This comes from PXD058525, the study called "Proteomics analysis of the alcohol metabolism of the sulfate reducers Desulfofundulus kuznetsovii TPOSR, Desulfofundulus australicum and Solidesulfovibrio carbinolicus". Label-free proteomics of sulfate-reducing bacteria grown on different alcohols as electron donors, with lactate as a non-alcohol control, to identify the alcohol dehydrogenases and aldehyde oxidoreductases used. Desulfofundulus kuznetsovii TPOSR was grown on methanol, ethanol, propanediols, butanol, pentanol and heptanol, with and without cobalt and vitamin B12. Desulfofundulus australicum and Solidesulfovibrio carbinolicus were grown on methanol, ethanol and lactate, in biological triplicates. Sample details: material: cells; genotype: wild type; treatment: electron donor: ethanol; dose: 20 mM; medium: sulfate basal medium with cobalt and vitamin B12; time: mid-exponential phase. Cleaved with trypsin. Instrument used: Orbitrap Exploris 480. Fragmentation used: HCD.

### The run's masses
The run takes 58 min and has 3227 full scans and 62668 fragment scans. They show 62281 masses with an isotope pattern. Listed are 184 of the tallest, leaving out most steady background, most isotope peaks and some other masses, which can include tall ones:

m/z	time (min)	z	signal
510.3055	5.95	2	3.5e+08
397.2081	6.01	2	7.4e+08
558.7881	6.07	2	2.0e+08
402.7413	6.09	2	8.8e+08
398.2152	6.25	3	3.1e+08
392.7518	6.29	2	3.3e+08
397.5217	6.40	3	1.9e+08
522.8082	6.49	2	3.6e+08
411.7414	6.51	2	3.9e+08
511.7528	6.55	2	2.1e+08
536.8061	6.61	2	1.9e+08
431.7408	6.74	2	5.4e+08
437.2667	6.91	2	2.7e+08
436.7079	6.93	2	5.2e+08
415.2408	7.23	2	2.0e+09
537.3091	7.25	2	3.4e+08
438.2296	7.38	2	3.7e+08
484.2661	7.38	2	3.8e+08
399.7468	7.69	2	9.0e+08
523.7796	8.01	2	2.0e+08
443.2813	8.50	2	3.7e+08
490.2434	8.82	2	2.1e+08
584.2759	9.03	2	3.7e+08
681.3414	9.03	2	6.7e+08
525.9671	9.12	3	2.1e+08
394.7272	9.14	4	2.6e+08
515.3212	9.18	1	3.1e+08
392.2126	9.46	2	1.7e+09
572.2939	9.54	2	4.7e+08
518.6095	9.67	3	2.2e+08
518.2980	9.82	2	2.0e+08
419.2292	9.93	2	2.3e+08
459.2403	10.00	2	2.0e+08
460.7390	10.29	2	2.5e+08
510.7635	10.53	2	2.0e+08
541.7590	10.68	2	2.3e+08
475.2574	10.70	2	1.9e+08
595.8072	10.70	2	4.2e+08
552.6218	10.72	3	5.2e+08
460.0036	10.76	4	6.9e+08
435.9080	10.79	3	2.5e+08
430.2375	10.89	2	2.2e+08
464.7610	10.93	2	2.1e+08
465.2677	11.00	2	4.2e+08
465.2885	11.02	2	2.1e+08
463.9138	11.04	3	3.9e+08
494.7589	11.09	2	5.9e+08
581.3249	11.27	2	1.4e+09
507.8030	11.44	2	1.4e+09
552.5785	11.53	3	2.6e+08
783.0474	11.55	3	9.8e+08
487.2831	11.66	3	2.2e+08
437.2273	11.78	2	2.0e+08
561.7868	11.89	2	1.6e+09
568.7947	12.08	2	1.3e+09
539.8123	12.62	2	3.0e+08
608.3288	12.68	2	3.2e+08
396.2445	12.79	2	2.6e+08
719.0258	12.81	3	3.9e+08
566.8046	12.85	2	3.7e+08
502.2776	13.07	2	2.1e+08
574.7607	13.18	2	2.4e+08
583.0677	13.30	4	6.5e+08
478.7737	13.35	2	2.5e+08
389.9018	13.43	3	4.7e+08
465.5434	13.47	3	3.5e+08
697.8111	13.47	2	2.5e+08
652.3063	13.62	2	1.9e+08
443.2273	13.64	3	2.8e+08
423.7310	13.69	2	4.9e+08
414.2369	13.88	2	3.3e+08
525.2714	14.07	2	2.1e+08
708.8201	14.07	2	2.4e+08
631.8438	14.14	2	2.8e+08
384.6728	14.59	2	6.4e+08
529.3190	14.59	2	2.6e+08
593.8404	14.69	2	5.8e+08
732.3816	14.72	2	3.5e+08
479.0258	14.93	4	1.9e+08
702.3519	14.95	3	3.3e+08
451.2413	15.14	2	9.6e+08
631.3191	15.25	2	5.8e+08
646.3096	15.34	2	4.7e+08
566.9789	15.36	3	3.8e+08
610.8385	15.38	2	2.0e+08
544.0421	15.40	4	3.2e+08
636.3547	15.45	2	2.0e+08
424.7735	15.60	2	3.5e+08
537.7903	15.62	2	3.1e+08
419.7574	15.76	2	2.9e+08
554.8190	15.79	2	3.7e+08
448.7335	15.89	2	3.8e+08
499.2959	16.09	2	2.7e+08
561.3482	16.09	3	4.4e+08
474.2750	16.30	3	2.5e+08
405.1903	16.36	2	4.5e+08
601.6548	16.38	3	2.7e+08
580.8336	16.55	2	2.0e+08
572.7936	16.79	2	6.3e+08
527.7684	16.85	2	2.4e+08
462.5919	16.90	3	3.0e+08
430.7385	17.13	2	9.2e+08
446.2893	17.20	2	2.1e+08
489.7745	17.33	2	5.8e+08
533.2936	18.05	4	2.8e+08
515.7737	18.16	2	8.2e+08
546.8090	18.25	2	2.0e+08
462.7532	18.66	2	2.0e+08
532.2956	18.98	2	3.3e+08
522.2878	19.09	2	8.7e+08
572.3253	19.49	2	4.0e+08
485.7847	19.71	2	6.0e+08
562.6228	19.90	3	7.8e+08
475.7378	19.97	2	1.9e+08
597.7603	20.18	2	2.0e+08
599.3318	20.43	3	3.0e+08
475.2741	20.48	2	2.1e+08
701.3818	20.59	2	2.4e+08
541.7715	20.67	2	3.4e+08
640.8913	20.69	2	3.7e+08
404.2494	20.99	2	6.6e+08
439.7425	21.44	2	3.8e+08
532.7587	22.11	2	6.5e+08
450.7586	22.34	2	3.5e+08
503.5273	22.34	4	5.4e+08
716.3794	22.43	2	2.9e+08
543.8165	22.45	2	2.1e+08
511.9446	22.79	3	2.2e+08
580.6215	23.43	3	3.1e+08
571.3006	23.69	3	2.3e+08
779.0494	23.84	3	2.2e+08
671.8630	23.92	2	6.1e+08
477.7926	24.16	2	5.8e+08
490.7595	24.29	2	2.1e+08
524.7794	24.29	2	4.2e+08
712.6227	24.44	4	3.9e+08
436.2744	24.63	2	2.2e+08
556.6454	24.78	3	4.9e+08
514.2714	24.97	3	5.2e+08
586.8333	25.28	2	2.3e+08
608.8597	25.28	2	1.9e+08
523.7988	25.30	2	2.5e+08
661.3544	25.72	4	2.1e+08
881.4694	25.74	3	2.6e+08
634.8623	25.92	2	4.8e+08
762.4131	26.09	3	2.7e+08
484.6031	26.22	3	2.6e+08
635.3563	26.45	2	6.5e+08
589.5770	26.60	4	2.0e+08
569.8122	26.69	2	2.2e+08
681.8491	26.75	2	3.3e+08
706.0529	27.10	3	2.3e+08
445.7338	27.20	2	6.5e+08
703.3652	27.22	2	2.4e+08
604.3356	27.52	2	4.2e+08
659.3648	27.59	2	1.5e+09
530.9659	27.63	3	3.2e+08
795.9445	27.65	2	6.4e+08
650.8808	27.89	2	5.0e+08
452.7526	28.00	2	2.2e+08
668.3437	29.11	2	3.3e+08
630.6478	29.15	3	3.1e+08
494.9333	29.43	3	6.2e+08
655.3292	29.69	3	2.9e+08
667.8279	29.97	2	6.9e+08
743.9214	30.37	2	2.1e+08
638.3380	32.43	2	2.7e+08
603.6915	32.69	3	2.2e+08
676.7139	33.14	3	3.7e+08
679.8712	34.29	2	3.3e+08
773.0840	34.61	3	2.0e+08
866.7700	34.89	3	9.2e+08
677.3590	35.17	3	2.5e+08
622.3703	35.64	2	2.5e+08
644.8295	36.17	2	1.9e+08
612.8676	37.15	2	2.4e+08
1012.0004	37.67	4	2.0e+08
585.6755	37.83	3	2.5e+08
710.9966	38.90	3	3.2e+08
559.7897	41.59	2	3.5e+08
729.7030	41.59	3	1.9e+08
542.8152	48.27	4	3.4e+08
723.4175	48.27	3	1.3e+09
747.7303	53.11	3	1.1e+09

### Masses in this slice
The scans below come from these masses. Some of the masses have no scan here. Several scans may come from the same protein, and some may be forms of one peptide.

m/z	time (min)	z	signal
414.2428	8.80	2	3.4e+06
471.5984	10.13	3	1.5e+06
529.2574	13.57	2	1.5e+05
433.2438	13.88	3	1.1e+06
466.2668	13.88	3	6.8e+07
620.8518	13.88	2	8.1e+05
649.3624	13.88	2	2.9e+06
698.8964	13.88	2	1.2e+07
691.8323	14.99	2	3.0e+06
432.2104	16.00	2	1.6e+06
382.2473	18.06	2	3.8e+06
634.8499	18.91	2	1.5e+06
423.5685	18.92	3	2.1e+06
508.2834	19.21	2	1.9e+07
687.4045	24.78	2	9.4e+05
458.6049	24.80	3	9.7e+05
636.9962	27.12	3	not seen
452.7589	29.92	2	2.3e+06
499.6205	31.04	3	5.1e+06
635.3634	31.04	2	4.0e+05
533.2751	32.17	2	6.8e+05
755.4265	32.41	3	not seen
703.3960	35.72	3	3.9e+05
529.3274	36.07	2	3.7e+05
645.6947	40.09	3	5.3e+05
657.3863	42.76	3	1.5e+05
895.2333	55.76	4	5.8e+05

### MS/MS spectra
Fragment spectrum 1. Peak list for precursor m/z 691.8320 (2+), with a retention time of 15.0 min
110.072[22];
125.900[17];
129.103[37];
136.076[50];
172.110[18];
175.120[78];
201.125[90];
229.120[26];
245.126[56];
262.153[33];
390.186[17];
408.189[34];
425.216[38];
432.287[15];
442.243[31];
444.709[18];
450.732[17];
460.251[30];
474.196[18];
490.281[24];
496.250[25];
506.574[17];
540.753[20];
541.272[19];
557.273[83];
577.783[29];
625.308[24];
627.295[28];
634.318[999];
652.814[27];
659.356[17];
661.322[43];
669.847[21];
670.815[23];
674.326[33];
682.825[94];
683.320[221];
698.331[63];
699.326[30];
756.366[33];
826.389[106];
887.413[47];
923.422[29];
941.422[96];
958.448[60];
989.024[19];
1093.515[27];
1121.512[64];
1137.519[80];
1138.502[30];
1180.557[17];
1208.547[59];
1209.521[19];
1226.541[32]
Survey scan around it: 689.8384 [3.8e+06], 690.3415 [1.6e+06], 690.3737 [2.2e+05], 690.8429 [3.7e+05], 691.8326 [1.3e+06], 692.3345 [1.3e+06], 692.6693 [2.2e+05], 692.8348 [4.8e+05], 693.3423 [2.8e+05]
Leading candidate: DLGRDQAMAYSR (prob. 99%)
Assigned peaks: y(11)²⁺ 634.318, precursor-NH3²⁺ 683.320, y(7) 826.389, y(8) 941.422, precursor-H2O²⁺ 682.825, a(2) 201.125, b(5) 557.273, y(10)-NH3 1137.519, y(1) 175.120, b(10) 1121.512, y(6) 698.331, b(9) 958.448, b(11) 1208.547, y(2)-NH3 245.126, immonium Y 136.076, b(8) 887.413, y(3) 425.216, y(3)-NH3 408.189, b(7) 756.366, y(2) 262.153, b(4) 442.243, y(8)-H2O 923.422, y(10)²⁺ 577.783, y(5) 627.295, a(10) 1093.515, b(2) 229.120, y(4) 496.250, y(11)-H2O²⁺ 625.308, y(9)-NH3²⁺ 540.753, a(11) 1180.557

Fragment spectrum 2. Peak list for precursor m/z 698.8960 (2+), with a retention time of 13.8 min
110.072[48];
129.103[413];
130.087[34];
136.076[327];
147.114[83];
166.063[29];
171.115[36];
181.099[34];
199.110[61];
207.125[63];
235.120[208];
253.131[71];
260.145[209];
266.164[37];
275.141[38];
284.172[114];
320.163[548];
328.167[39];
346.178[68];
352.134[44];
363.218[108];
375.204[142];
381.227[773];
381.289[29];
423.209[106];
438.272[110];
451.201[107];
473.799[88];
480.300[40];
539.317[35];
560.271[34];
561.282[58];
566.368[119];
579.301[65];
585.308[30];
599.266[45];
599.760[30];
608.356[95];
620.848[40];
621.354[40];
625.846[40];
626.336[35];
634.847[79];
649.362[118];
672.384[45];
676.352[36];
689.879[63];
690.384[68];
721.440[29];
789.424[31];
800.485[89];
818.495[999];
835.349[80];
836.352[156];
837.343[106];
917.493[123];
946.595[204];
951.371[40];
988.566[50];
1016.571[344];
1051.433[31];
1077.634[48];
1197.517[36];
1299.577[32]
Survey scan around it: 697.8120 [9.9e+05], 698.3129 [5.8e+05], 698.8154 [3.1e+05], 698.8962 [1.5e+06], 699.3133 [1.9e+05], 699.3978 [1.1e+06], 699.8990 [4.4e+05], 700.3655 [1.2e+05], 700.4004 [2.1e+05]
Leading candidate: VGYMKPIGAVPHK (prob. 99%)
Assigned peaks: y(8) 818.495, y(3) 381.227, b(3) 320.163, a(2) 129.103, b(10) 1016.571, immonium Y 136.076, int(MK) 260.145, int(PH) 235.120, y(9) 946.595, b(9) 917.493, y(12)²⁺ 649.362, y(2) 284.172, int(PIGAV) 438.272, y(3)-H2O 363.218, b(4) 451.201, a(4) 423.209, y(6) 608.356, y(9)²⁺ 473.799, y(1) 147.114, precursor-NH3²⁺ 690.384, b(5) 579.301, precursor-H2O²⁺ 689.879, int(PH-CO) 207.125, b(5)-H2O 561.282, a(10) 988.566, y(10) 1077.634, immonium H 110.072, int(GYM) 352.134, y(11)²⁺ 13C 621.354, y(11)²⁺ 620.848, y(4) 480.300, b(12)²⁺ 625.846, y(2)-H2O 266.164, int(IG) 171.115, b(6) 676.352, y(10)²⁺ 539.317, y(1)-NH3 130.087, b(7) 789.424, y(7) 721.440

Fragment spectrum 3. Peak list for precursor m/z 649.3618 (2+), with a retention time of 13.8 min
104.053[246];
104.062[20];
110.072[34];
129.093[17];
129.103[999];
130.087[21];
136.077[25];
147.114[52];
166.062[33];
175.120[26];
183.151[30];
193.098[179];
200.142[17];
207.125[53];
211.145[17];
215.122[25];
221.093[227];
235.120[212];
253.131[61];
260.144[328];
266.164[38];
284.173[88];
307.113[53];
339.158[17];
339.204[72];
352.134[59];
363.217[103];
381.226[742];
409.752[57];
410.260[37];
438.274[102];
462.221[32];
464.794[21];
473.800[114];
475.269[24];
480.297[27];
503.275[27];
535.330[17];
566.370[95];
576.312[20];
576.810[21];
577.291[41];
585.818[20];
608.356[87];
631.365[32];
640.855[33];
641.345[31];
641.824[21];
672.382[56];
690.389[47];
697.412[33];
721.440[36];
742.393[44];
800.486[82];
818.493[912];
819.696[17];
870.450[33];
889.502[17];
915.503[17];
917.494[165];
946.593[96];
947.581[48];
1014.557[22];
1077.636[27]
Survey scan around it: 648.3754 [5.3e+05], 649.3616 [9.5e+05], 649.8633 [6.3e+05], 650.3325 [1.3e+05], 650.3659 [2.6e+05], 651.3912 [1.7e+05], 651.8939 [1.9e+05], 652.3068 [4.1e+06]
Relative to scan 2, the neutral mass is about 99.07 Da lighter. The two peak together, so the shorter may have broken off the longer in the ion source. Recurring here: scan 2's y(3), y(4), y(6), y(7), y(8), y(9), y(9)²⁺ and y(10). Shifted by that mass, divided by the ion's charge: that scan's b(3) to 221.093 (b(2) here), b(4) to 352.134 (b(3) here), b(6) to 577.291 (b(5) here), b(10) to 917.494 (b(9) here), b(12)²⁺ to 576.312 (b(11)²⁺ here).
Leading candidate: GYMKPIGAVPHK (prob. 99%)
Assigned peaks: y(1)-H2O 129.103, y(8) 818.493, y(3) 381.226, int(MK) 260.144, immonium M 104.053, b(2) 221.093, int(PH) 235.120, a(2) 193.098, b(9) 917.494, y(9)²⁺ 473.800, y(3)-H2O 363.217, int(PIGAV) 438.274, y(9) 946.593, y(2) 284.173, y(6) 608.356, int(PIGA) 339.204, b(3) 352.134, y(8)²⁺ 409.752, int(PH-CO) 207.125, y(1) 147.114, b(5) 577.291, y(2)-H2O 266.164, y(7) 721.440, immonium H 110.072, precursor-NH3²⁺ 640.855, b(4)-H2O 462.221, int(PI-CO) 183.151, y(10) 1077.636, y(4) 480.297, immonium Y 136.077, b(10) 1014.557, y(1)-NH3 130.087, b(11)²⁺ 13C 576.810, b(11)²⁺ 576.312, int(PIGAVP) 535.330, a(9) 889.502, int(PI) 211.145

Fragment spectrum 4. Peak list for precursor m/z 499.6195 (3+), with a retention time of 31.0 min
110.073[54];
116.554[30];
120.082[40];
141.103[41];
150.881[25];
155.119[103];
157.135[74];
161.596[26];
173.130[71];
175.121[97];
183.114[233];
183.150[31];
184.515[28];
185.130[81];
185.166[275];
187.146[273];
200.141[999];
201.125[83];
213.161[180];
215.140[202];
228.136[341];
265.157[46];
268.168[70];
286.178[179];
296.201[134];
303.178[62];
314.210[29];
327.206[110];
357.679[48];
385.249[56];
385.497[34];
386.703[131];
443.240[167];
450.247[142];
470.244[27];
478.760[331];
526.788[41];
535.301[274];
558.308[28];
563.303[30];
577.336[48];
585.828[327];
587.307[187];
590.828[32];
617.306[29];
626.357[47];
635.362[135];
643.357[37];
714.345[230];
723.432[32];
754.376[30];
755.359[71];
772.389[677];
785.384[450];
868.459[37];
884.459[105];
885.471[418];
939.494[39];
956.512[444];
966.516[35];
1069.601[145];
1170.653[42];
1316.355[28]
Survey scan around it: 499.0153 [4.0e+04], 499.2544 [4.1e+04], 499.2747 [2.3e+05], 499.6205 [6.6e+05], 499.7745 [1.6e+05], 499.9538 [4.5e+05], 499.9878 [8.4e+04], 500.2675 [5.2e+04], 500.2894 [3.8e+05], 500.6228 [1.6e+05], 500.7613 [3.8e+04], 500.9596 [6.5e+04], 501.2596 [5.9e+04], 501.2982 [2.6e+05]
Leading candidate: NLVTLALGQHFQR (prob. 99%)
Assigned peaks: a(2) 200.141, y(6) 772.389, y(8) 956.512, y(7) 885.471, b(2) 228.136, y(8)²⁺ 478.760, y(10)²⁺ 585.828, int(LV-CO) 185.166, y(9)²⁺ 535.301, int(TL-CO) 187.146, int(VT-H2O) 183.114, int(TL) 215.140, y(4) 587.307, int(LV) 213.161, int(TLA) 286.178, y(7)²⁺ 443.240, y(9) 1069.601, y(3) 450.247, y(11)²⁺ 635.362, int(LVT-H2O) 296.201, y(6)²⁺ 386.703, b(3) 327.206, y(1) 175.121, int(VT) 201.125, int(LA) 185.130, int(LA-CO) 157.135, int(VT-CO) 173.130, y(6)-NH3 755.359, int(TLA-H2O) 268.168, y(2) 303.178, int(VTLA) 385.249, immonium H 110.073, y(11)-H2O²⁺ 626.357, y(10) 1170.653, y(9)-NH3²⁺ 526.788, immonium F 120.082, y(8)-NH3 939.494, y(7)-NH3 868.459, int(LVT) 314.210, y(8)-NH3²⁺ 470.244

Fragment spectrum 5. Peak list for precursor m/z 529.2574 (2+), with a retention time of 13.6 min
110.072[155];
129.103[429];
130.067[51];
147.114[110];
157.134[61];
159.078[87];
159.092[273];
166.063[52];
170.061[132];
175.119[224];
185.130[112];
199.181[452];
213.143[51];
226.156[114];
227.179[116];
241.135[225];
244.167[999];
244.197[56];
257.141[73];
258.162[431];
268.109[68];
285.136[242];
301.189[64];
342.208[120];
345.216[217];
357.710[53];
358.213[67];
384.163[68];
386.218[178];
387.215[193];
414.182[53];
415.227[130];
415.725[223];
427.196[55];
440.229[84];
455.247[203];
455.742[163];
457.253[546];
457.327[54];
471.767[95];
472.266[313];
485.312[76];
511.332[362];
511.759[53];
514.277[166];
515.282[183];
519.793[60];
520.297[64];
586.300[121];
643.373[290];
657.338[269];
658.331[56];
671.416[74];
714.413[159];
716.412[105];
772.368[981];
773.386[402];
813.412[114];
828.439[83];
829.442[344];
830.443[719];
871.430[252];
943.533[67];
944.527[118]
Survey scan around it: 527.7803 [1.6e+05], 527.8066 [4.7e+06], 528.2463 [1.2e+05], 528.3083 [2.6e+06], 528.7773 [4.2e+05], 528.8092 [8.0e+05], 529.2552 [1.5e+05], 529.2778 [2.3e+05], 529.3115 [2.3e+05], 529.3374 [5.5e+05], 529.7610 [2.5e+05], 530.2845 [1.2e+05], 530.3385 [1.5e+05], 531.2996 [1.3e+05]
Leading candidate: WVDAEPGQR (prob. 90%)
Assigned peaks: y(7) 772.368, y(4) 457.253, a(2) 258.162, immonium W 159.092, y(6) 657.338, y(8) 871.430, y(5)-NH3²⁺ 285.136, y(1) 175.119, y(5) 586.300, y(4)-NH3 440.229

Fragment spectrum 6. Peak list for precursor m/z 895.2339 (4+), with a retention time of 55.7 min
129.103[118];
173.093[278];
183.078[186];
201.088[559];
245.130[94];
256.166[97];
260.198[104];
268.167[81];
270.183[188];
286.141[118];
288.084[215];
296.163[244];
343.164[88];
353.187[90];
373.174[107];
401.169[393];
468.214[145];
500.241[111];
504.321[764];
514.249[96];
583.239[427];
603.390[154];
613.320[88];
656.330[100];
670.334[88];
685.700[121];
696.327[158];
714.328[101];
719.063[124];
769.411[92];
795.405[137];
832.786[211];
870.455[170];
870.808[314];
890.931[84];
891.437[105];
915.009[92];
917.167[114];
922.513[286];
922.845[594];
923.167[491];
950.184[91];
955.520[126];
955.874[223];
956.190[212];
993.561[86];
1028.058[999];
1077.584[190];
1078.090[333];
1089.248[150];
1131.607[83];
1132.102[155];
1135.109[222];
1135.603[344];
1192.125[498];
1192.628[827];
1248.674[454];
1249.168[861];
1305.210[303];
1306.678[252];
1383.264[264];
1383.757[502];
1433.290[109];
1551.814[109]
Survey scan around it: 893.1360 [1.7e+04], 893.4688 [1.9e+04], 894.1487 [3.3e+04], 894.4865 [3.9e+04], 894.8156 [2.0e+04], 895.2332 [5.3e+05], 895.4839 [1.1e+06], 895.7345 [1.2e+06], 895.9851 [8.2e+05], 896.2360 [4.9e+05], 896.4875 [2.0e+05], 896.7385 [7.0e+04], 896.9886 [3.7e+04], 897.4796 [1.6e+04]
Leading candidate: EALGDDLVGVILNDVPEHFREEAETLIVPFLK (prob. 90%)
Assigned peaks: y(17)²⁺ 1028.058, y(21)²⁺ 13C 1249.168, y(20)²⁺ 13C 1192.628, y(4) 504.321, y(24)³⁺ 13C 922.845, b(2) 201.088, y(24)²⁺ 13C 1383.757, y(20)²⁺ 1192.125, y(21)²⁺ 1248.674, b(6)-H2O 583.239, int(LGDD) 401.169, y(19)²⁺ 13C 1135.603, y(18)²⁺ 13C 1078.090, y(22)²⁺ 1305.210, y(24)³⁺ 922.513, a(2) 173.093, y(24)²⁺ 1383.264, b(3)-H2O 296.163, y(19)²⁺ 1135.109, int(GDD) 288.084, y(21)³⁺ 832.786, y(18)²⁺ 1077.584, int(LVG) 270.183, b(2)-H2O 183.078, y(22)³⁺ 870.455, b(7)-H2O 696.327, y(5) 603.390, b(5)-H2O 468.214, b(8)-H2O 795.405, y(25)³⁺ 955.520, y(17)³⁺ 685.700, y(1)-H2O 129.103, int(LGD) 286.141, y(2) 260.198, b(7) 714.328, int(VGV) 256.166, int(PF) 245.130, y(15)²⁺ 915.009, b(4)-H2O 353.187, int(LND) 343.164

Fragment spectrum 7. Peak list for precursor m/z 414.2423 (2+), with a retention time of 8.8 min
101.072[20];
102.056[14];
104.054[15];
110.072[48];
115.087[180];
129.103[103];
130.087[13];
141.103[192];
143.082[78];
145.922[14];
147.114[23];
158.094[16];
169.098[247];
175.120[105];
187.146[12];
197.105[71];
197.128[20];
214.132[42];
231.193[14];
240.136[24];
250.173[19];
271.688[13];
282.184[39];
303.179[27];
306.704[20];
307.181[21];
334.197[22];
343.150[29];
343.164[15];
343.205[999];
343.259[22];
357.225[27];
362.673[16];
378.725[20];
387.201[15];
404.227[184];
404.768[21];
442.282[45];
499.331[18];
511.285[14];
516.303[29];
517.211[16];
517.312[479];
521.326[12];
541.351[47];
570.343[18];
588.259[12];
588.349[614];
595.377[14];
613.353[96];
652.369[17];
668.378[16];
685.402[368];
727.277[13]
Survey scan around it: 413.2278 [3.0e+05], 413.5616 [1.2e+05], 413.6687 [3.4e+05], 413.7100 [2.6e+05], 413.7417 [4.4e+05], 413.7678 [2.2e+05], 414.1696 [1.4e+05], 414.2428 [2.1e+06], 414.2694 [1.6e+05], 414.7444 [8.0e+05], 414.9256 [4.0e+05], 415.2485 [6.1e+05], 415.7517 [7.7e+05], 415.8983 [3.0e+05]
Leading candidate: AAPALTQR (prob. 99%)
Assigned peaks: y(6)²⁺ 343.205, y(5) 588.349, y(4) 517.312, y(6) 685.402, int(AP) 169.098, int(AP-CO) 141.103, y(3) 404.227, a(2) 115.087, y(1) 175.120, b(2) 143.082, int(PAL) 282.184, y(2) 303.179, b(3) 240.136, y(6)-H2O²⁺ 334.197, y(7)²⁺ 378.725, immonium Q 101.072, y(5)-H2O 570.343, y(1)-NH3 158.094, y(6)-NH3 668.378, y(3)-NH3 387.201

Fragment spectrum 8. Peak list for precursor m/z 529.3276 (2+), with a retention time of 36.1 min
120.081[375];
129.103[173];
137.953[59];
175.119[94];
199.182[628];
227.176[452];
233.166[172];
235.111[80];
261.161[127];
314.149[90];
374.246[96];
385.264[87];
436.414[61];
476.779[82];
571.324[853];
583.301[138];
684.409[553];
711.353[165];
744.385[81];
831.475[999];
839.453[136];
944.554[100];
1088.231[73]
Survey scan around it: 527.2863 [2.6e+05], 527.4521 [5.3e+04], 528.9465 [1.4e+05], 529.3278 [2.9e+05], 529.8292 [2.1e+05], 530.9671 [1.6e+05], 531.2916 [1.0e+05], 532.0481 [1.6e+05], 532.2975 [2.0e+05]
Leading candidate: LLFLGEIPR (prob. 99%)
Assigned peaks: y(7) 831.475, y(5) 571.324, a(2) 199.182, y(6) 684.409, b(2) 227.176, immonium F 120.081, int(LF-CO) 233.166, int(LF) 261.161, y(8) 944.554, b(3) 374.246, y(1) 175.119

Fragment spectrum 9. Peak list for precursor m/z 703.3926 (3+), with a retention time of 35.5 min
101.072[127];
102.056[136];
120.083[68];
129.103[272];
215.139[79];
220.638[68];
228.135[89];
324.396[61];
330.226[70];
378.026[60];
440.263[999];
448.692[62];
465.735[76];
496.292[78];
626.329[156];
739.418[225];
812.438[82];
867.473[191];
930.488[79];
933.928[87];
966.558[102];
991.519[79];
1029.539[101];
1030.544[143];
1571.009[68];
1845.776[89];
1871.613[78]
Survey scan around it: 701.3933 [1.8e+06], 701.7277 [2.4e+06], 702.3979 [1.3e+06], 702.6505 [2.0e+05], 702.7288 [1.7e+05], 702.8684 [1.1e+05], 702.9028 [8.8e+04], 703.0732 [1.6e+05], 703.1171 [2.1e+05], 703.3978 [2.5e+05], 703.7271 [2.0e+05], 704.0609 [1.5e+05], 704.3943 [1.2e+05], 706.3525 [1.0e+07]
Leading candidate: EKNPVFSQVLVQLADPPAR (prob. 90%)
Assigned peaks: y(4) 440.263, y(7) 739.418, y(8) 867.473, y(6) 626.329, a(1) 102.056, immonium Q 101.072, y(9) 966.558, b(9) 1029.539, int(QV) 228.135, b(8) 930.488, b(8)²⁺ 465.735, immonium F 120.083, y(4)²⁺ 220.638

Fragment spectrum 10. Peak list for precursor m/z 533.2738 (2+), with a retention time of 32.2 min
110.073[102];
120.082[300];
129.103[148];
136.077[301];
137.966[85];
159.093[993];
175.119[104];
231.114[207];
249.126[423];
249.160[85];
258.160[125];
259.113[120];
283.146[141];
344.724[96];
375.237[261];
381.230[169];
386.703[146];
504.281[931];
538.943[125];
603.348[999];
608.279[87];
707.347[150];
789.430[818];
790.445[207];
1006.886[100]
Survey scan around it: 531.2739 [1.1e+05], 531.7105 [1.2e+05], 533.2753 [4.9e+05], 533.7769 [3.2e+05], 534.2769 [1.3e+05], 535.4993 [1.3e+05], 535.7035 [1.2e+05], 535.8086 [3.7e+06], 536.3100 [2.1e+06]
Leading candidate: EFWVELSR (prob. 99%)
Assigned peaks: y(5) 603.348, immonium W 159.093, y(4) 504.281, y(6) 789.430, a(2) 249.126, immonium F 120.082, y(3) 375.237, y(6)-NH3²⁺ 386.703, b(2)-H2O 259.113, y(1) 175.119

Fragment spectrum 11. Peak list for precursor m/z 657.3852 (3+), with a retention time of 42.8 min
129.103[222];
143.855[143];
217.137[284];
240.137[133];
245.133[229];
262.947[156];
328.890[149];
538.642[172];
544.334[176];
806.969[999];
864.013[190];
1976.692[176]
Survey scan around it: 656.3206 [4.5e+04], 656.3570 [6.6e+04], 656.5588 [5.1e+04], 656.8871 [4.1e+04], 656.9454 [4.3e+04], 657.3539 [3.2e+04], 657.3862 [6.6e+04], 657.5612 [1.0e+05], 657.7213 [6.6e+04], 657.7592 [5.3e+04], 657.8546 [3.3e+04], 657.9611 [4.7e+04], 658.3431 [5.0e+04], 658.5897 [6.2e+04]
Leading candidate: IMIPLAEDGRLLGVFVAR (prob. 60%)
Assigned peaks: y(15)²⁺ 806.969, a(2) 217.137, b(2) 245.133, y(10)²⁺ 544.334

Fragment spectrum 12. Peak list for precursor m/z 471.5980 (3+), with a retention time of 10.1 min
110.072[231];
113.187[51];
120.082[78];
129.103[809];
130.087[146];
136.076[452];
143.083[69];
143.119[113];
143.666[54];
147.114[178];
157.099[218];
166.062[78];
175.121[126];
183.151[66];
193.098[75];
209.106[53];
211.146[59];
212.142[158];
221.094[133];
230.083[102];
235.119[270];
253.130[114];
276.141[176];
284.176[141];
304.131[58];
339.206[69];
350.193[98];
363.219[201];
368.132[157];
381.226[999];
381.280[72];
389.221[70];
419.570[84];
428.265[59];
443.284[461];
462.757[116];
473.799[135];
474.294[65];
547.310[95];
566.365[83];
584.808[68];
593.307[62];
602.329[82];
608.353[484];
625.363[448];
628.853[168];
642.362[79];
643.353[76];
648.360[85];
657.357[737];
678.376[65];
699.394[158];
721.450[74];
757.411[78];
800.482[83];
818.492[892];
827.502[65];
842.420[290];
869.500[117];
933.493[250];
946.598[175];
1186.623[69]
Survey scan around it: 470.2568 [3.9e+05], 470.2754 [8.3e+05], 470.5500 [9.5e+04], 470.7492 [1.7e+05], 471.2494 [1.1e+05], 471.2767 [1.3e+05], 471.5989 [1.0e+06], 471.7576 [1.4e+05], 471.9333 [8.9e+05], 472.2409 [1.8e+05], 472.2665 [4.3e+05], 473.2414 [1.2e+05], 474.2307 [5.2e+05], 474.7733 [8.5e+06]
Relative to scan 2, the neutral mass is about 15.99 Da heavier. The peaks in common include that scan's y(1), y(2), y(3), y(6), y(7), y(8), y(9) and y(9)²⁺. Moved by the same mass, divided by the ion's charge: that scan's b(9) to 933.493, y(10)²⁺ to 547.310, y(11)²⁺ to 628.853, y(12)²⁺ to 657.357.
Leading candidate: VGYM[Oxidation]KPIGAVPHK (prob. 99%)
Assigned peaks: y(3) 381.226, y(8) 818.492, a(2) 129.103, y(12)²⁺ 657.357, y(6) 608.353, immonium Y 136.076, y(12)-CH4SO²⁺ 625.363, int(PH) 235.119, b(9) 933.493, immonium H 110.072, b(2) 157.099, y(3)-H2O 363.219, y(1) 147.114, int(M[Oxidation]K) 276.141, y(9) 946.598, y(11)²⁺ 628.853, int(GYM[Oxidation]) 368.132, y(1)-NH3 130.087, y(2) 284.176, y(9)²⁺ 473.799, int(GY) 221.094, b(9)-CH4SO 869.500, y(10)²⁺ 547.310, y(11)³⁺ 419.570, int(GY-CO) 193.098, y(7) 721.450, int(PIGA) 339.206, int(PI-CO) 183.151, int(PI) 211.146

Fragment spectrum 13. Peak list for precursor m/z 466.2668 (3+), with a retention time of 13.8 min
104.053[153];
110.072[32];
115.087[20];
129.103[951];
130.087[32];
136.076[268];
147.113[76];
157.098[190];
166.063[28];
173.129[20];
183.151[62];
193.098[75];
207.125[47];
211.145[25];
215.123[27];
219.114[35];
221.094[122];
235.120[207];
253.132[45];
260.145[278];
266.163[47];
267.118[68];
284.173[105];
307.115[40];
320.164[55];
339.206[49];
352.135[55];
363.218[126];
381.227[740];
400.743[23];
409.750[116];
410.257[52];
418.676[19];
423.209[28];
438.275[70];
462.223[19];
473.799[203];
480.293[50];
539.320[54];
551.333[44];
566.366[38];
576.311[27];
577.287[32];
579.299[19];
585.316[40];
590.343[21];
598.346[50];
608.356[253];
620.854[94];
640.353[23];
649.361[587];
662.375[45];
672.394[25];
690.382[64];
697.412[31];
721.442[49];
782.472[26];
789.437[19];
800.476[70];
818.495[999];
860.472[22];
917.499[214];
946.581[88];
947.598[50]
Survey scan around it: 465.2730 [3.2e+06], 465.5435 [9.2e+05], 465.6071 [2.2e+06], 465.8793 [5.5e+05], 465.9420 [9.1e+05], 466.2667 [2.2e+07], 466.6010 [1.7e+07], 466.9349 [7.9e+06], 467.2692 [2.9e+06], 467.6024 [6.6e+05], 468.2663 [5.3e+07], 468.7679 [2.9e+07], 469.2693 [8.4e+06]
Same neutral mass as scan 2, in a different charge state and at about the same time. The peaks in common include that scan's y(6), y(7), y(8), y(9), y(9)²⁺, y(10)²⁺, y(11)²⁺ and y(12)²⁺.
Leading candidate: VGYMKPIGAVPHK (prob. 99%)
Assigned peaks: y(8) 818.495, a(2) 129.103, y(3) 381.227, y(12)²⁺ 649.361, int(MK) 260.145, immonium Y 136.076, y(6) 608.356, b(9) 917.499, int(PH) 235.120, y(9)²⁺ 473.799, b(2) 157.098, immonium M 104.053, y(3)-H2O 363.218, int(GY) 221.094, y(8)²⁺ 409.750, y(2) 284.173, y(11)²⁺ 620.854, y(9) 946.581, y(1) 147.113, int(GY-CO) 193.098, int(PIGAV) 438.275, int(PI-CO) 183.151, b(3) 320.164, int(GYM) 352.135, y(10)²⁺ 539.320, y(4) 480.293, y(7) 721.442, int(PIGA) 339.206, int(PH-CO) 207.125, y(2)-H2O 266.163, y(5) 551.333, y(1)-NH3 130.087, immonium H 110.072, int(YMK) 423.209, int(PI) 211.145, b(5) 579.299, b(7) 789.437

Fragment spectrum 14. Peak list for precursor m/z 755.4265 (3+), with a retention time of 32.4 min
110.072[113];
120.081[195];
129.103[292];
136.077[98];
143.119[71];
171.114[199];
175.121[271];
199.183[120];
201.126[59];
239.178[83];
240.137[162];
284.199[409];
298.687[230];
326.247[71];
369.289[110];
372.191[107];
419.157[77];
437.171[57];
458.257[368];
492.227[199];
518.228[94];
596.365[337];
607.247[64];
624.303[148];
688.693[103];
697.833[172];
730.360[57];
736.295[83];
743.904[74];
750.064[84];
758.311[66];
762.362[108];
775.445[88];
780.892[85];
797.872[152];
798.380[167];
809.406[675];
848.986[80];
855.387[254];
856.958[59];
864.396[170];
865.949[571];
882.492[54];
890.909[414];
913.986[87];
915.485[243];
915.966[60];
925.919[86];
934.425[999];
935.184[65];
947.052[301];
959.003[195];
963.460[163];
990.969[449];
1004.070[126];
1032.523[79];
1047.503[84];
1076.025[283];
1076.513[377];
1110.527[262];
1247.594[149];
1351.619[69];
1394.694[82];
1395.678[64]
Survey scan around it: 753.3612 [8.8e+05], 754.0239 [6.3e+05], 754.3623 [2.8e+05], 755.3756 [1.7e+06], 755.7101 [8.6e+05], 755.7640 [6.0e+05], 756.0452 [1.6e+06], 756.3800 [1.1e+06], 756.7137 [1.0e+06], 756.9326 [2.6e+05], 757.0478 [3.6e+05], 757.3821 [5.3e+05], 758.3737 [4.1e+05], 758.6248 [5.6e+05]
Leading candidate: EKNPVFSQVLVQLADPPARR (prob. 90%)
Assigned peaks: y(5) 596.365, y(17)²⁺ 947.052, y(1) 175.121, y(5)²⁺ 298.687, immonium F 120.081, b(2)-H2O 240.137, y(18)²⁺ 1004.070, b(3) 372.191, y(14)²⁺ 775.445, y(15)²⁺ 848.986
Apparently also in the isolation window: IGLLSADAEFHFVKEDMADR/3 at m/z 755.38, with b(2) 171.114, b(3) 284.199, y(4) 492.227, y(6) 736.295, y(7) 864.396, y(8) 963.460, y(9) 1110.527, y(10) 1247.594

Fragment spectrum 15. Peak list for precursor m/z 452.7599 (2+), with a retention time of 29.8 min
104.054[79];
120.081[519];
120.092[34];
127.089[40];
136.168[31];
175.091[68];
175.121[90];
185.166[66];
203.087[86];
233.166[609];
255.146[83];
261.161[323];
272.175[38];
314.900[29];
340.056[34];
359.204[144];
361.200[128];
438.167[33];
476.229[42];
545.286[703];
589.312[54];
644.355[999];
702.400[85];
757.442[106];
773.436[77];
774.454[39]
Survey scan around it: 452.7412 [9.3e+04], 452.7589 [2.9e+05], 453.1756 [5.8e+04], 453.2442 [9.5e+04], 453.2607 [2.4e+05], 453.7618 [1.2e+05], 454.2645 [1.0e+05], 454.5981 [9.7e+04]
Leading candidate: FLVWSPR (prob. 99%)
Assigned peaks: y(5) 644.355, y(4) 545.286, a(2) 233.166, immonium F 120.081, b(2) 261.161, y(3) 359.204, y(6) 757.442, y(1) 175.121, y(2)-NH3 255.146, y(2) 272.175

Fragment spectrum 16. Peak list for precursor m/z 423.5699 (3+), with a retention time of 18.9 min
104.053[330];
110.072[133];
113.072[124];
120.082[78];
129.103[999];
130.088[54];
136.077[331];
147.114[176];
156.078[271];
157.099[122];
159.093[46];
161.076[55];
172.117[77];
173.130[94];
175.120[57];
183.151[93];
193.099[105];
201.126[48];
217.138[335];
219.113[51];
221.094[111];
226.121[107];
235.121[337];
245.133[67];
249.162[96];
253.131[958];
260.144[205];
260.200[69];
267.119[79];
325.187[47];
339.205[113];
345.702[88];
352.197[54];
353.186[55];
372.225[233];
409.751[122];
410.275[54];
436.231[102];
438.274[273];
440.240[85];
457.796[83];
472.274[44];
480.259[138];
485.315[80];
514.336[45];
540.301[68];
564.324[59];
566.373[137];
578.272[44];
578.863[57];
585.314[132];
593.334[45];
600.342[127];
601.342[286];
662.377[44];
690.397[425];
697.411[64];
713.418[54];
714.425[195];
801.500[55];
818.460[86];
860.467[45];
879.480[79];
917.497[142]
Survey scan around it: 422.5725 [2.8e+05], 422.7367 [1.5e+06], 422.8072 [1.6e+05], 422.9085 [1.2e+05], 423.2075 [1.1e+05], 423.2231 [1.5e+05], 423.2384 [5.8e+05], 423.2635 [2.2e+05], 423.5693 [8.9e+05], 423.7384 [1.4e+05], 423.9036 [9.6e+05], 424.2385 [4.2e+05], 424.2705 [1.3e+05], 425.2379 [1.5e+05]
Against scan 2, the neutral mass is about 128.09 Da lighter. Shared peaks include that scan's b(9). Moved by the same mass, divided by the ion's charge: that scan's y(2) to 156.078 (y(1) here), y(3) to 253.131 (y(2) here), y(6) to 480.259 (y(5) here), y(8) to 690.397 (y(7) here), y(9)²⁺ to 409.751 (y(8)²⁺ here).
Leading candidate: VGYMKPIGAVPH (prob. 99%)
Assigned peaks: a(2) 129.103, y(2) 253.131, y(7) 690.397, y(2)-H2O 235.121, immonium Y 136.077, immonium M 104.053, int(PIGAV) 438.274, y(1) 156.078, int(MK) 260.144, b(9) 917.497, y(5) 480.259, immonium H 110.072, y(11)²⁺ 585.314, b(2) 157.099, y(8)²⁺ 409.751, int(PIGA) 339.205, int(GY) 221.094, int(GY-CO) 193.099, y(7)²⁺ 345.702, y(3) 352.197, int(GAVP) 325.187

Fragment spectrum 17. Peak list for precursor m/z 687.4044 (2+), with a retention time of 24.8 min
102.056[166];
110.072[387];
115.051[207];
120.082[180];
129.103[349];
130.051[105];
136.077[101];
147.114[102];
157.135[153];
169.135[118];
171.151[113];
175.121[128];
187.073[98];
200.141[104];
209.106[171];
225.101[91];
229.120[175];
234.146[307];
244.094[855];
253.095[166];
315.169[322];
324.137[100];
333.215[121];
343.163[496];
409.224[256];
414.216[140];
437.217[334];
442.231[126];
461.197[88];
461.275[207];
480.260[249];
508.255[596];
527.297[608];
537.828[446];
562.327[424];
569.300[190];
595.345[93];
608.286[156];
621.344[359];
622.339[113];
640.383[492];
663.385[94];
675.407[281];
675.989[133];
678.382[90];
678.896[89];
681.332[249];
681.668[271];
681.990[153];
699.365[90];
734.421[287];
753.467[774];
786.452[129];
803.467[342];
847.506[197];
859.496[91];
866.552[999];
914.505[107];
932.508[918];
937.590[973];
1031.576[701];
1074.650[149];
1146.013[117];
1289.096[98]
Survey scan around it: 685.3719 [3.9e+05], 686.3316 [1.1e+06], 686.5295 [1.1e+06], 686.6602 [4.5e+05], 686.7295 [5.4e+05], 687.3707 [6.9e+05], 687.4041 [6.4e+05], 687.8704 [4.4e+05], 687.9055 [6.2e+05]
Leading candidate: ALDHALLLPTGPR (prob. 99%)
Assigned peaks: y(8) 866.552, y(9) 937.590, y(7) 753.467, y(5) 527.297, b(5) 508.255, y(6) 640.383, y(10)²⁺ 537.828, immonium H 110.072, b(6) 621.344, b(4) 437.217, b(7) 734.421, a(4) 409.224, a(5) 480.260, b(8) 847.506, int(LD) 229.120, int(HA) 209.106, int(DH) 253.095, a(2) 157.135, y(10) 1074.650, y(1) 175.121, y(11)²⁺ 595.345, int(DH-CO) 225.101, precursor-NH3²⁺ 678.896
Apparently also in the isolation window: GGEVVEQITGAVSK/2 at m/z 687.37, with b(2) 115.051, y(1) 147.114, y(2) 234.146, b(3) 244.094, y(3) 333.215, b(4) 343.163, b(5) 442.231, y(5) 461.275, y(6) 562.327, y(7) 675.407, y(8) 803.467, y(9) 932.508, y(10) 1031.576

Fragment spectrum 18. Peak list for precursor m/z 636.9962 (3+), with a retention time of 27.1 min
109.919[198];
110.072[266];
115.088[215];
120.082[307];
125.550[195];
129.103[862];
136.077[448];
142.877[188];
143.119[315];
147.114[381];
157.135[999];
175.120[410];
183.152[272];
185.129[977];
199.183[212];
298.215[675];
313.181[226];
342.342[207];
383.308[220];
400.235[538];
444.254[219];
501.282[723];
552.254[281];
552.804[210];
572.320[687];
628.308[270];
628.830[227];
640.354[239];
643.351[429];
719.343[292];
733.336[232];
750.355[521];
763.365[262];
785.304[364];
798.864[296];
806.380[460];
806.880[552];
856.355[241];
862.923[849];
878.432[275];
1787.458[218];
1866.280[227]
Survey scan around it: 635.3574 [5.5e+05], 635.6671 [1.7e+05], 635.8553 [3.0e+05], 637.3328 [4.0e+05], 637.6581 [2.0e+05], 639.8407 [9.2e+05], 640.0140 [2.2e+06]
Leading candidate: LALIPEAEEGGDAAATGAPR (prob. 90%)
Assigned peaks: a(2) 157.135, b(2) 185.129, y(18)²⁺ 862.923, y(5) 501.282, y(6) 572.320, b(3) 298.215, y(17)²⁺ 13C 806.880, y(4) 400.235, y(17)²⁺ 806.380, y(7) 643.351, y(1) 175.120, y(7)-H2O²⁺ 313.181

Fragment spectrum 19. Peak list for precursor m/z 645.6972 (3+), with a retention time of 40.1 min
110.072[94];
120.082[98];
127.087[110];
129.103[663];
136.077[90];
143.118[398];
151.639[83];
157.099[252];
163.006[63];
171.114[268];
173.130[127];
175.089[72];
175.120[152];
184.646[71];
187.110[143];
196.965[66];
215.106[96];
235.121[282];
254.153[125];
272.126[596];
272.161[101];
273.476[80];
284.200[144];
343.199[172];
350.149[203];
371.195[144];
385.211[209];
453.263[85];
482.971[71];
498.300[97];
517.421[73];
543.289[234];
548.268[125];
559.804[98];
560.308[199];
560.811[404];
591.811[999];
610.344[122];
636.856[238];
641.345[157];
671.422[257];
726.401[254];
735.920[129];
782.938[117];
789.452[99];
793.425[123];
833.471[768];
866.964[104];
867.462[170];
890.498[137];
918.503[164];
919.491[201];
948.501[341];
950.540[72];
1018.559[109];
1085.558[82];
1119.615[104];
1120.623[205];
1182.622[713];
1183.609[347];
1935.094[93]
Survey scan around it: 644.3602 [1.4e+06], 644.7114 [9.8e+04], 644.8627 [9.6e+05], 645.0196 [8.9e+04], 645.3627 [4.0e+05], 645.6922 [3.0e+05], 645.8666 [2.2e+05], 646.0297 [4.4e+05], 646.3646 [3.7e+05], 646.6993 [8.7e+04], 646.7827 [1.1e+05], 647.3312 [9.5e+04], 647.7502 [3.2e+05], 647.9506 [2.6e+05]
Leading candidate: GVDVLGIVPHDPIMFAVR (prob. 90%)
Assigned peaks: y(10)²⁺ 591.811, y(7) 833.471, y(10) 1182.622, a(2) 129.103, b(3) 272.126, int(LG-CO) 143.118, y(8) 948.501, int(PH) 235.121, int(LG) 171.114, y(13)²⁺ 726.401, b(2) 157.099, y(9)²⁺ 543.289, int(DVLG) 385.211, int(PHD) 350.149, a(4) 343.199, y(11)²⁺ 641.345, y(1) 175.120, b(4) 371.195, int(LGI) 284.200, int(VD-CO) 187.110, y(14)²⁺ 782.938, immonium F 120.082, int(VD) 215.106, immonium H 110.072, y(9) 1085.558

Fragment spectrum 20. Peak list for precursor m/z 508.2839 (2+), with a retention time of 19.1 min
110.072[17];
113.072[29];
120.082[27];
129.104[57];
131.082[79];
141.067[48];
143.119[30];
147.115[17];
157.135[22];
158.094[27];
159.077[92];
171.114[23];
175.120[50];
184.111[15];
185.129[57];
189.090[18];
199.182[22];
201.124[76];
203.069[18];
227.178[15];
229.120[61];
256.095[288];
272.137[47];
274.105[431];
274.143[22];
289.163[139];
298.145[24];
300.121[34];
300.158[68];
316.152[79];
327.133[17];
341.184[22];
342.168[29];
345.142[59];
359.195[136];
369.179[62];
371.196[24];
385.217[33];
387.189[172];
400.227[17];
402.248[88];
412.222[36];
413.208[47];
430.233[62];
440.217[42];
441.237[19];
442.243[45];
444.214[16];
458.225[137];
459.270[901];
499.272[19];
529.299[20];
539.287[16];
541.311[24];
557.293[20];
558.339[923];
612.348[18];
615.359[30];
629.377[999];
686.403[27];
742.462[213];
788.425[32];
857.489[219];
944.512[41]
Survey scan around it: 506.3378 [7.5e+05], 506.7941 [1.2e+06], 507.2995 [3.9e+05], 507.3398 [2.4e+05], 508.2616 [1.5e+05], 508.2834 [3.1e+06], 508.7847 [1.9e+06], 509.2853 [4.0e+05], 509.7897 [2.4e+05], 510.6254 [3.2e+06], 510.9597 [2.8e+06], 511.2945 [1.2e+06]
Leading candidate: ASDLAVGLGGR (prob. 99%)
Assigned peaks: y(7) 629.377, y(6) 558.339, y(5) 459.270, b(3) 274.105, b(3)-H2O 256.095, y(9) 857.489, y(8) 742.462, b(4) 387.189, y(3) 289.163, b(5) 458.225, a(4) 359.195, b(2) 159.077, y(4) 402.248, int(SDL) 316.152, a(2) 131.082, int(DL-CO) 201.124, int(DLA) 300.158, a(5) 430.233, b(4)-H2O 369.179, int(DL) 229.120, int(LA) 185.129, y(1) 175.120, b(2)-H2O 141.067, y(3)-NH3 272.137, y(5)-NH3 442.243, b(5)-H2O 440.217, int(AV-CO) 143.119, y(1)-NH3 158.094, y(6)-NH3 541.311, int(AV) 171.114, int(LA-CO) 157.135, a(6) 529.299, b(6) 557.293, y(7)-NH3 612.348, int(SD) 203.069, b(6)-H2O 539.287

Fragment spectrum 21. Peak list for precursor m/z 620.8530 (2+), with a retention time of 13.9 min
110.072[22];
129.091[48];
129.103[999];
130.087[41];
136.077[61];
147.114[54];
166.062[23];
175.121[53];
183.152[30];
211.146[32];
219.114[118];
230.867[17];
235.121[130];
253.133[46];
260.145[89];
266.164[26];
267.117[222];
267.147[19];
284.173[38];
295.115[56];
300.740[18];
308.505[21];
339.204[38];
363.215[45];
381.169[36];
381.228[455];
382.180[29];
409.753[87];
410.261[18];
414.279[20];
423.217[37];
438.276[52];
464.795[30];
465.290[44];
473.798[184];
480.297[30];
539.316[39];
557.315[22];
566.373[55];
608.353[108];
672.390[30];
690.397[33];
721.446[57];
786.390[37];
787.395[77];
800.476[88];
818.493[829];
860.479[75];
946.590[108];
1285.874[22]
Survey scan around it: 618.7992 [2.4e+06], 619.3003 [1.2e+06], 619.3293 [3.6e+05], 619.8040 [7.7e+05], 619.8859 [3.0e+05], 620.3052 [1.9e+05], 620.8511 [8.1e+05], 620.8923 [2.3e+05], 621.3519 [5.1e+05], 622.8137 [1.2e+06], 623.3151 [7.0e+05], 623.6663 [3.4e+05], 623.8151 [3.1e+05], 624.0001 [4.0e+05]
Compared with scan 3, the neutral mass is about 57.02 Da lighter. The two peak together, so the shorter may have broken off the longer in the ion source. Recurring here: that scan's y(3), y(4), y(6), y(7), y(8), y(8)²⁺, y(9) and y(9)²⁺. Moved by the same mass: scan 3's b(3) to 295.115 (b(2) here), b(9) to 860.479 (b(8) here).
Leading candidate: YMKPIGAVPHK (prob. 99%)
Assigned peaks: y(1)-H2O 129.103, y(8) 818.493, y(3) 381.228, a(2) 267.117, y(9)²⁺ 473.798, int(PH) 235.121, y(6) 608.353, y(9) 946.590, int(MK) 260.145, y(8)²⁺ 409.753, b(8) 860.479, immonium Y 136.077, y(7) 721.446, b(2) 295.115, y(1) 147.114, int(PIGAV) 438.276, y(3)-H2O 363.215, y(9)-NH3²⁺ 465.290, y(1)-NH3 130.087, y(10)²⁺ 539.316, y(2) 284.173, int(PIGA) 339.204, int(PI) 211.146, y(4) 480.297, int(PI-CO) 183.152, y(2)-H2O 266.164, immonium H 110.072, y(2)-NH3 267.147

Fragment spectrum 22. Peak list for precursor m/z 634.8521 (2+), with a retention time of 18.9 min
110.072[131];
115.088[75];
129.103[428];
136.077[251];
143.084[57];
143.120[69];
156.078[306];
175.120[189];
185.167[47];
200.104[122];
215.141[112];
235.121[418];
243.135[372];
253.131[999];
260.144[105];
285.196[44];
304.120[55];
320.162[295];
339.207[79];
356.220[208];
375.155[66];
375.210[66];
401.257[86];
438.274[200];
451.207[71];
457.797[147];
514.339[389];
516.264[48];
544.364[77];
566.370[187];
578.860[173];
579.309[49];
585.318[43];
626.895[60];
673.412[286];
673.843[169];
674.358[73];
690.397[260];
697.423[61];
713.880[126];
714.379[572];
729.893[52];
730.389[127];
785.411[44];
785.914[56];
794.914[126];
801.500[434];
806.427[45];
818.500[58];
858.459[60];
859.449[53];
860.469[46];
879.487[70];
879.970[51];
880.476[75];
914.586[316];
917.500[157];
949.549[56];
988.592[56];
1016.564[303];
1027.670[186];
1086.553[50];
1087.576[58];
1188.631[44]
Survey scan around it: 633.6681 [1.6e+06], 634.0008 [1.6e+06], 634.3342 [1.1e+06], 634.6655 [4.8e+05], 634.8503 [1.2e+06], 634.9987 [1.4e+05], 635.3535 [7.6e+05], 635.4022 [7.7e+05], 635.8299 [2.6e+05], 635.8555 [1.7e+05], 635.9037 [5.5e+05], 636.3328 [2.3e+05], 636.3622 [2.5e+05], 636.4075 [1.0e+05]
Same neutral mass as scan 16, at another charge and at about the same time. Shared peaks include that scan's b(9), y(1), y(2), y(7) and y(11)²⁺.
Leading candidate: VGYMKPIGAVPH (prob. 99%)
Assigned peaks: y(2) 253.131, a(2) 129.103, y(2)-H2O 235.121, y(1) 156.078, b(10) 1016.564, b(3) 320.162, y(7) 690.397, immonium Y 136.077, int(PIGAV) 438.274, b(9) 917.500, immonium H 110.072, int(PIGA) 339.207, b(4) 451.207, y(8) 818.500, y(11)²⁺ 585.318

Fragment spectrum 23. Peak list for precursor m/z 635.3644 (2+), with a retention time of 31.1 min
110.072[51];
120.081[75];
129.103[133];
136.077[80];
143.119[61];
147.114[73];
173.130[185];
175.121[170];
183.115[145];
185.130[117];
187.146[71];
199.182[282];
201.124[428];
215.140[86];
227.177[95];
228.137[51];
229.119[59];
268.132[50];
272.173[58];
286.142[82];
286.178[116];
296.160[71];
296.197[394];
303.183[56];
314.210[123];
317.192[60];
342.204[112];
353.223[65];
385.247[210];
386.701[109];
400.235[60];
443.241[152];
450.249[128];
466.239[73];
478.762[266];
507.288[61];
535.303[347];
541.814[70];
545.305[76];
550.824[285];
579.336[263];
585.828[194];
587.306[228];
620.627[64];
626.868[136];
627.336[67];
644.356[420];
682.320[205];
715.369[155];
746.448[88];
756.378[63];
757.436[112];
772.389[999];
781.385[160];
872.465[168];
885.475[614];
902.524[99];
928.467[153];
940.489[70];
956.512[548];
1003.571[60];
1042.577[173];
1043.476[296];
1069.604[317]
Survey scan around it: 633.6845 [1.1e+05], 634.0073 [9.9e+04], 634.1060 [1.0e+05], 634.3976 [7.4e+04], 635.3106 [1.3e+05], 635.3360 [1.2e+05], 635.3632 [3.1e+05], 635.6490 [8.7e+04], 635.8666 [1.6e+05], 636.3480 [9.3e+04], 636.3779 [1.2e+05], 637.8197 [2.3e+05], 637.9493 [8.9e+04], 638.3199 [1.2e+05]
Relative to scan 4, the neutral mass is about 227.12 Da lighter. The two peak together, so the shorter may have broken off the longer in the ion source. Recurring here: that scan's y(6)²⁺, y(7), y(7)²⁺, y(8), y(8)²⁺, y(9), y(9)²⁺ and y(10)²⁺.
Leading candidate: VTLALGQHFQR (prob. 99%)
Assigned peaks: y(6) 772.389, y(7) 885.475, y(8) 956.512, b(2) 201.124, b(3)-H2O 296.197, y(9)²⁺ 535.303, y(9) 1069.604, y(8)²⁺ 478.762, y(4) 587.306, b(4) 385.247, y(10)²⁺ 585.828, a(2) 173.130, y(1) 175.121, y(5) 715.369, y(7)²⁺ 443.241, b(2)-H2O 183.115, y(3) 450.249, b(3) 314.210, int(LA) 185.130, int(TLA) 286.178, y(6)²⁺ 386.701, int(TL) 215.140, immonium F 120.081, int(TL-CO) 187.146, y(2) 303.183, immonium H 110.072

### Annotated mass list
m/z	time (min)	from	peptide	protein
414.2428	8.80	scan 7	AAPALTQR	GGDEF domain-containing protein (A0A4P6HIU9)
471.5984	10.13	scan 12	VGYM[Oxidation]KPIGAVPHK	AAA domain-containing protein (A0A4P6HJQ3)
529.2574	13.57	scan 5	WVDAEPGQR	GGDEF domain-containing protein (A0A4P6HIU9)
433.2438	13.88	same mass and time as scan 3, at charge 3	GYMKPIGAVPHK	AAA domain-containing protein (A0A4P6HJQ3)
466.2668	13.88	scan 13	VGYMKPIGAVPHK	AAA domain-containing protein (A0A4P6HJQ3)
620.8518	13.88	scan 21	YMKPIGAVPHK	AAA domain-containing protein (A0A4P6HJQ3)
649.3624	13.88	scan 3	GYMKPIGAVPHK	AAA domain-containing protein (A0A4P6HJQ3)
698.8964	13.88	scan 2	VGYMKPIGAVPHK	AAA domain-containing protein (A0A4P6HJQ3)
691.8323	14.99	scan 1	DLGRDQAMAYSR	GGDEF domain-containing protein (A0A4P6HIU9)
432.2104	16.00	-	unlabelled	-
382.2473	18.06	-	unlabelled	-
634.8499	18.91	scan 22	VGYMKPIGAVPH	AAA domain-containing protein (A0A4P6HJQ3)
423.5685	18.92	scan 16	VGYMKPIGAVPH	AAA domain-containing protein (A0A4P6HJQ3)
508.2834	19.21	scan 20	ASDLAVGLGGR	AAA domain-containing protein (A0A4P6HJQ3)
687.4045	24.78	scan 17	ALDHALLLPTGPR	GGDEF domain-containing protein (A0A4P6HIU9)
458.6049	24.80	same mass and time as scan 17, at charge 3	ALDHALLLPTGPR	GGDEF domain-containing protein (A0A4P6HIU9)
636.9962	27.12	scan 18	LALIPEAEEGGDAAATGAPR	GGDEF domain-containing protein (A0A4P6HIU9)
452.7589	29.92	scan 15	FLVWSPR	GGDEF domain-containing protein (A0A4P6HIU9)
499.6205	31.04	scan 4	NLVTLALGQHFQR	AAA domain-containing protein (A0A4P6HJQ3)
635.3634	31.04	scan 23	VTLALGQHFQR	AAA domain-containing protein (A0A4P6HJQ3)
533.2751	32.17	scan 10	EFWVELSR	GGDEF domain-containing protein (A0A4P6HIU9)
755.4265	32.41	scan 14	EKNPVFSQVLVQLADPPARR	GGDEF domain-containing protein (A0A4P6HIU9)
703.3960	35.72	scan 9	EKNPVFSQVLVQLADPPAR	GGDEF domain-containing protein (A0A4P6HIU9)
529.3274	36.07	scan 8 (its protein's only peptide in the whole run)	LLFLGEIPR	MBL fold metallo-hydrolase (A0A4P6HQ22) (rests on one peptide)
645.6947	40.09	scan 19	GVDVLGIVPHDPIMFAVR	AAA domain-containing protein (A0A4P6HJQ3)
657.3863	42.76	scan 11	IMIPLAEDGRLLGVFVAR (uncertain)	GGDEF domain-containing protein (A0A4P6HIU9), if the peptide is right
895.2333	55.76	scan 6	EALGDDLVGVILNDVPEHFREEAETLIVPFLK	AAA domain-containing protein (A0A4P6HJQ3)

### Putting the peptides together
- Scans 1, 5, 7, 9, 10, 14, 15, 17 and 18: 9 peptides of GGDEF domain-containing protein (C3Y92_04205, A0A4P6HIU9, Solidesulfovibrio carbinolicus). These scans cover residues 2-9, 290-301, 325-340, 397-416, 438-457, 547-559 and 771-778 of its 799 residues. Scan 11 may belong here too.
- Scans 2, 3, 4, 6, 12, 13, 16, 19, 20, 21, 22 and 23: 9 peptides of AAA domain-containing protein (C3Y92_09495, A0A4P6HJQ3, Solidesulfovibrio carbinolicus). These scans cover residues 16-28, 33-45, 160-191 and 194-222 of its 354 residues.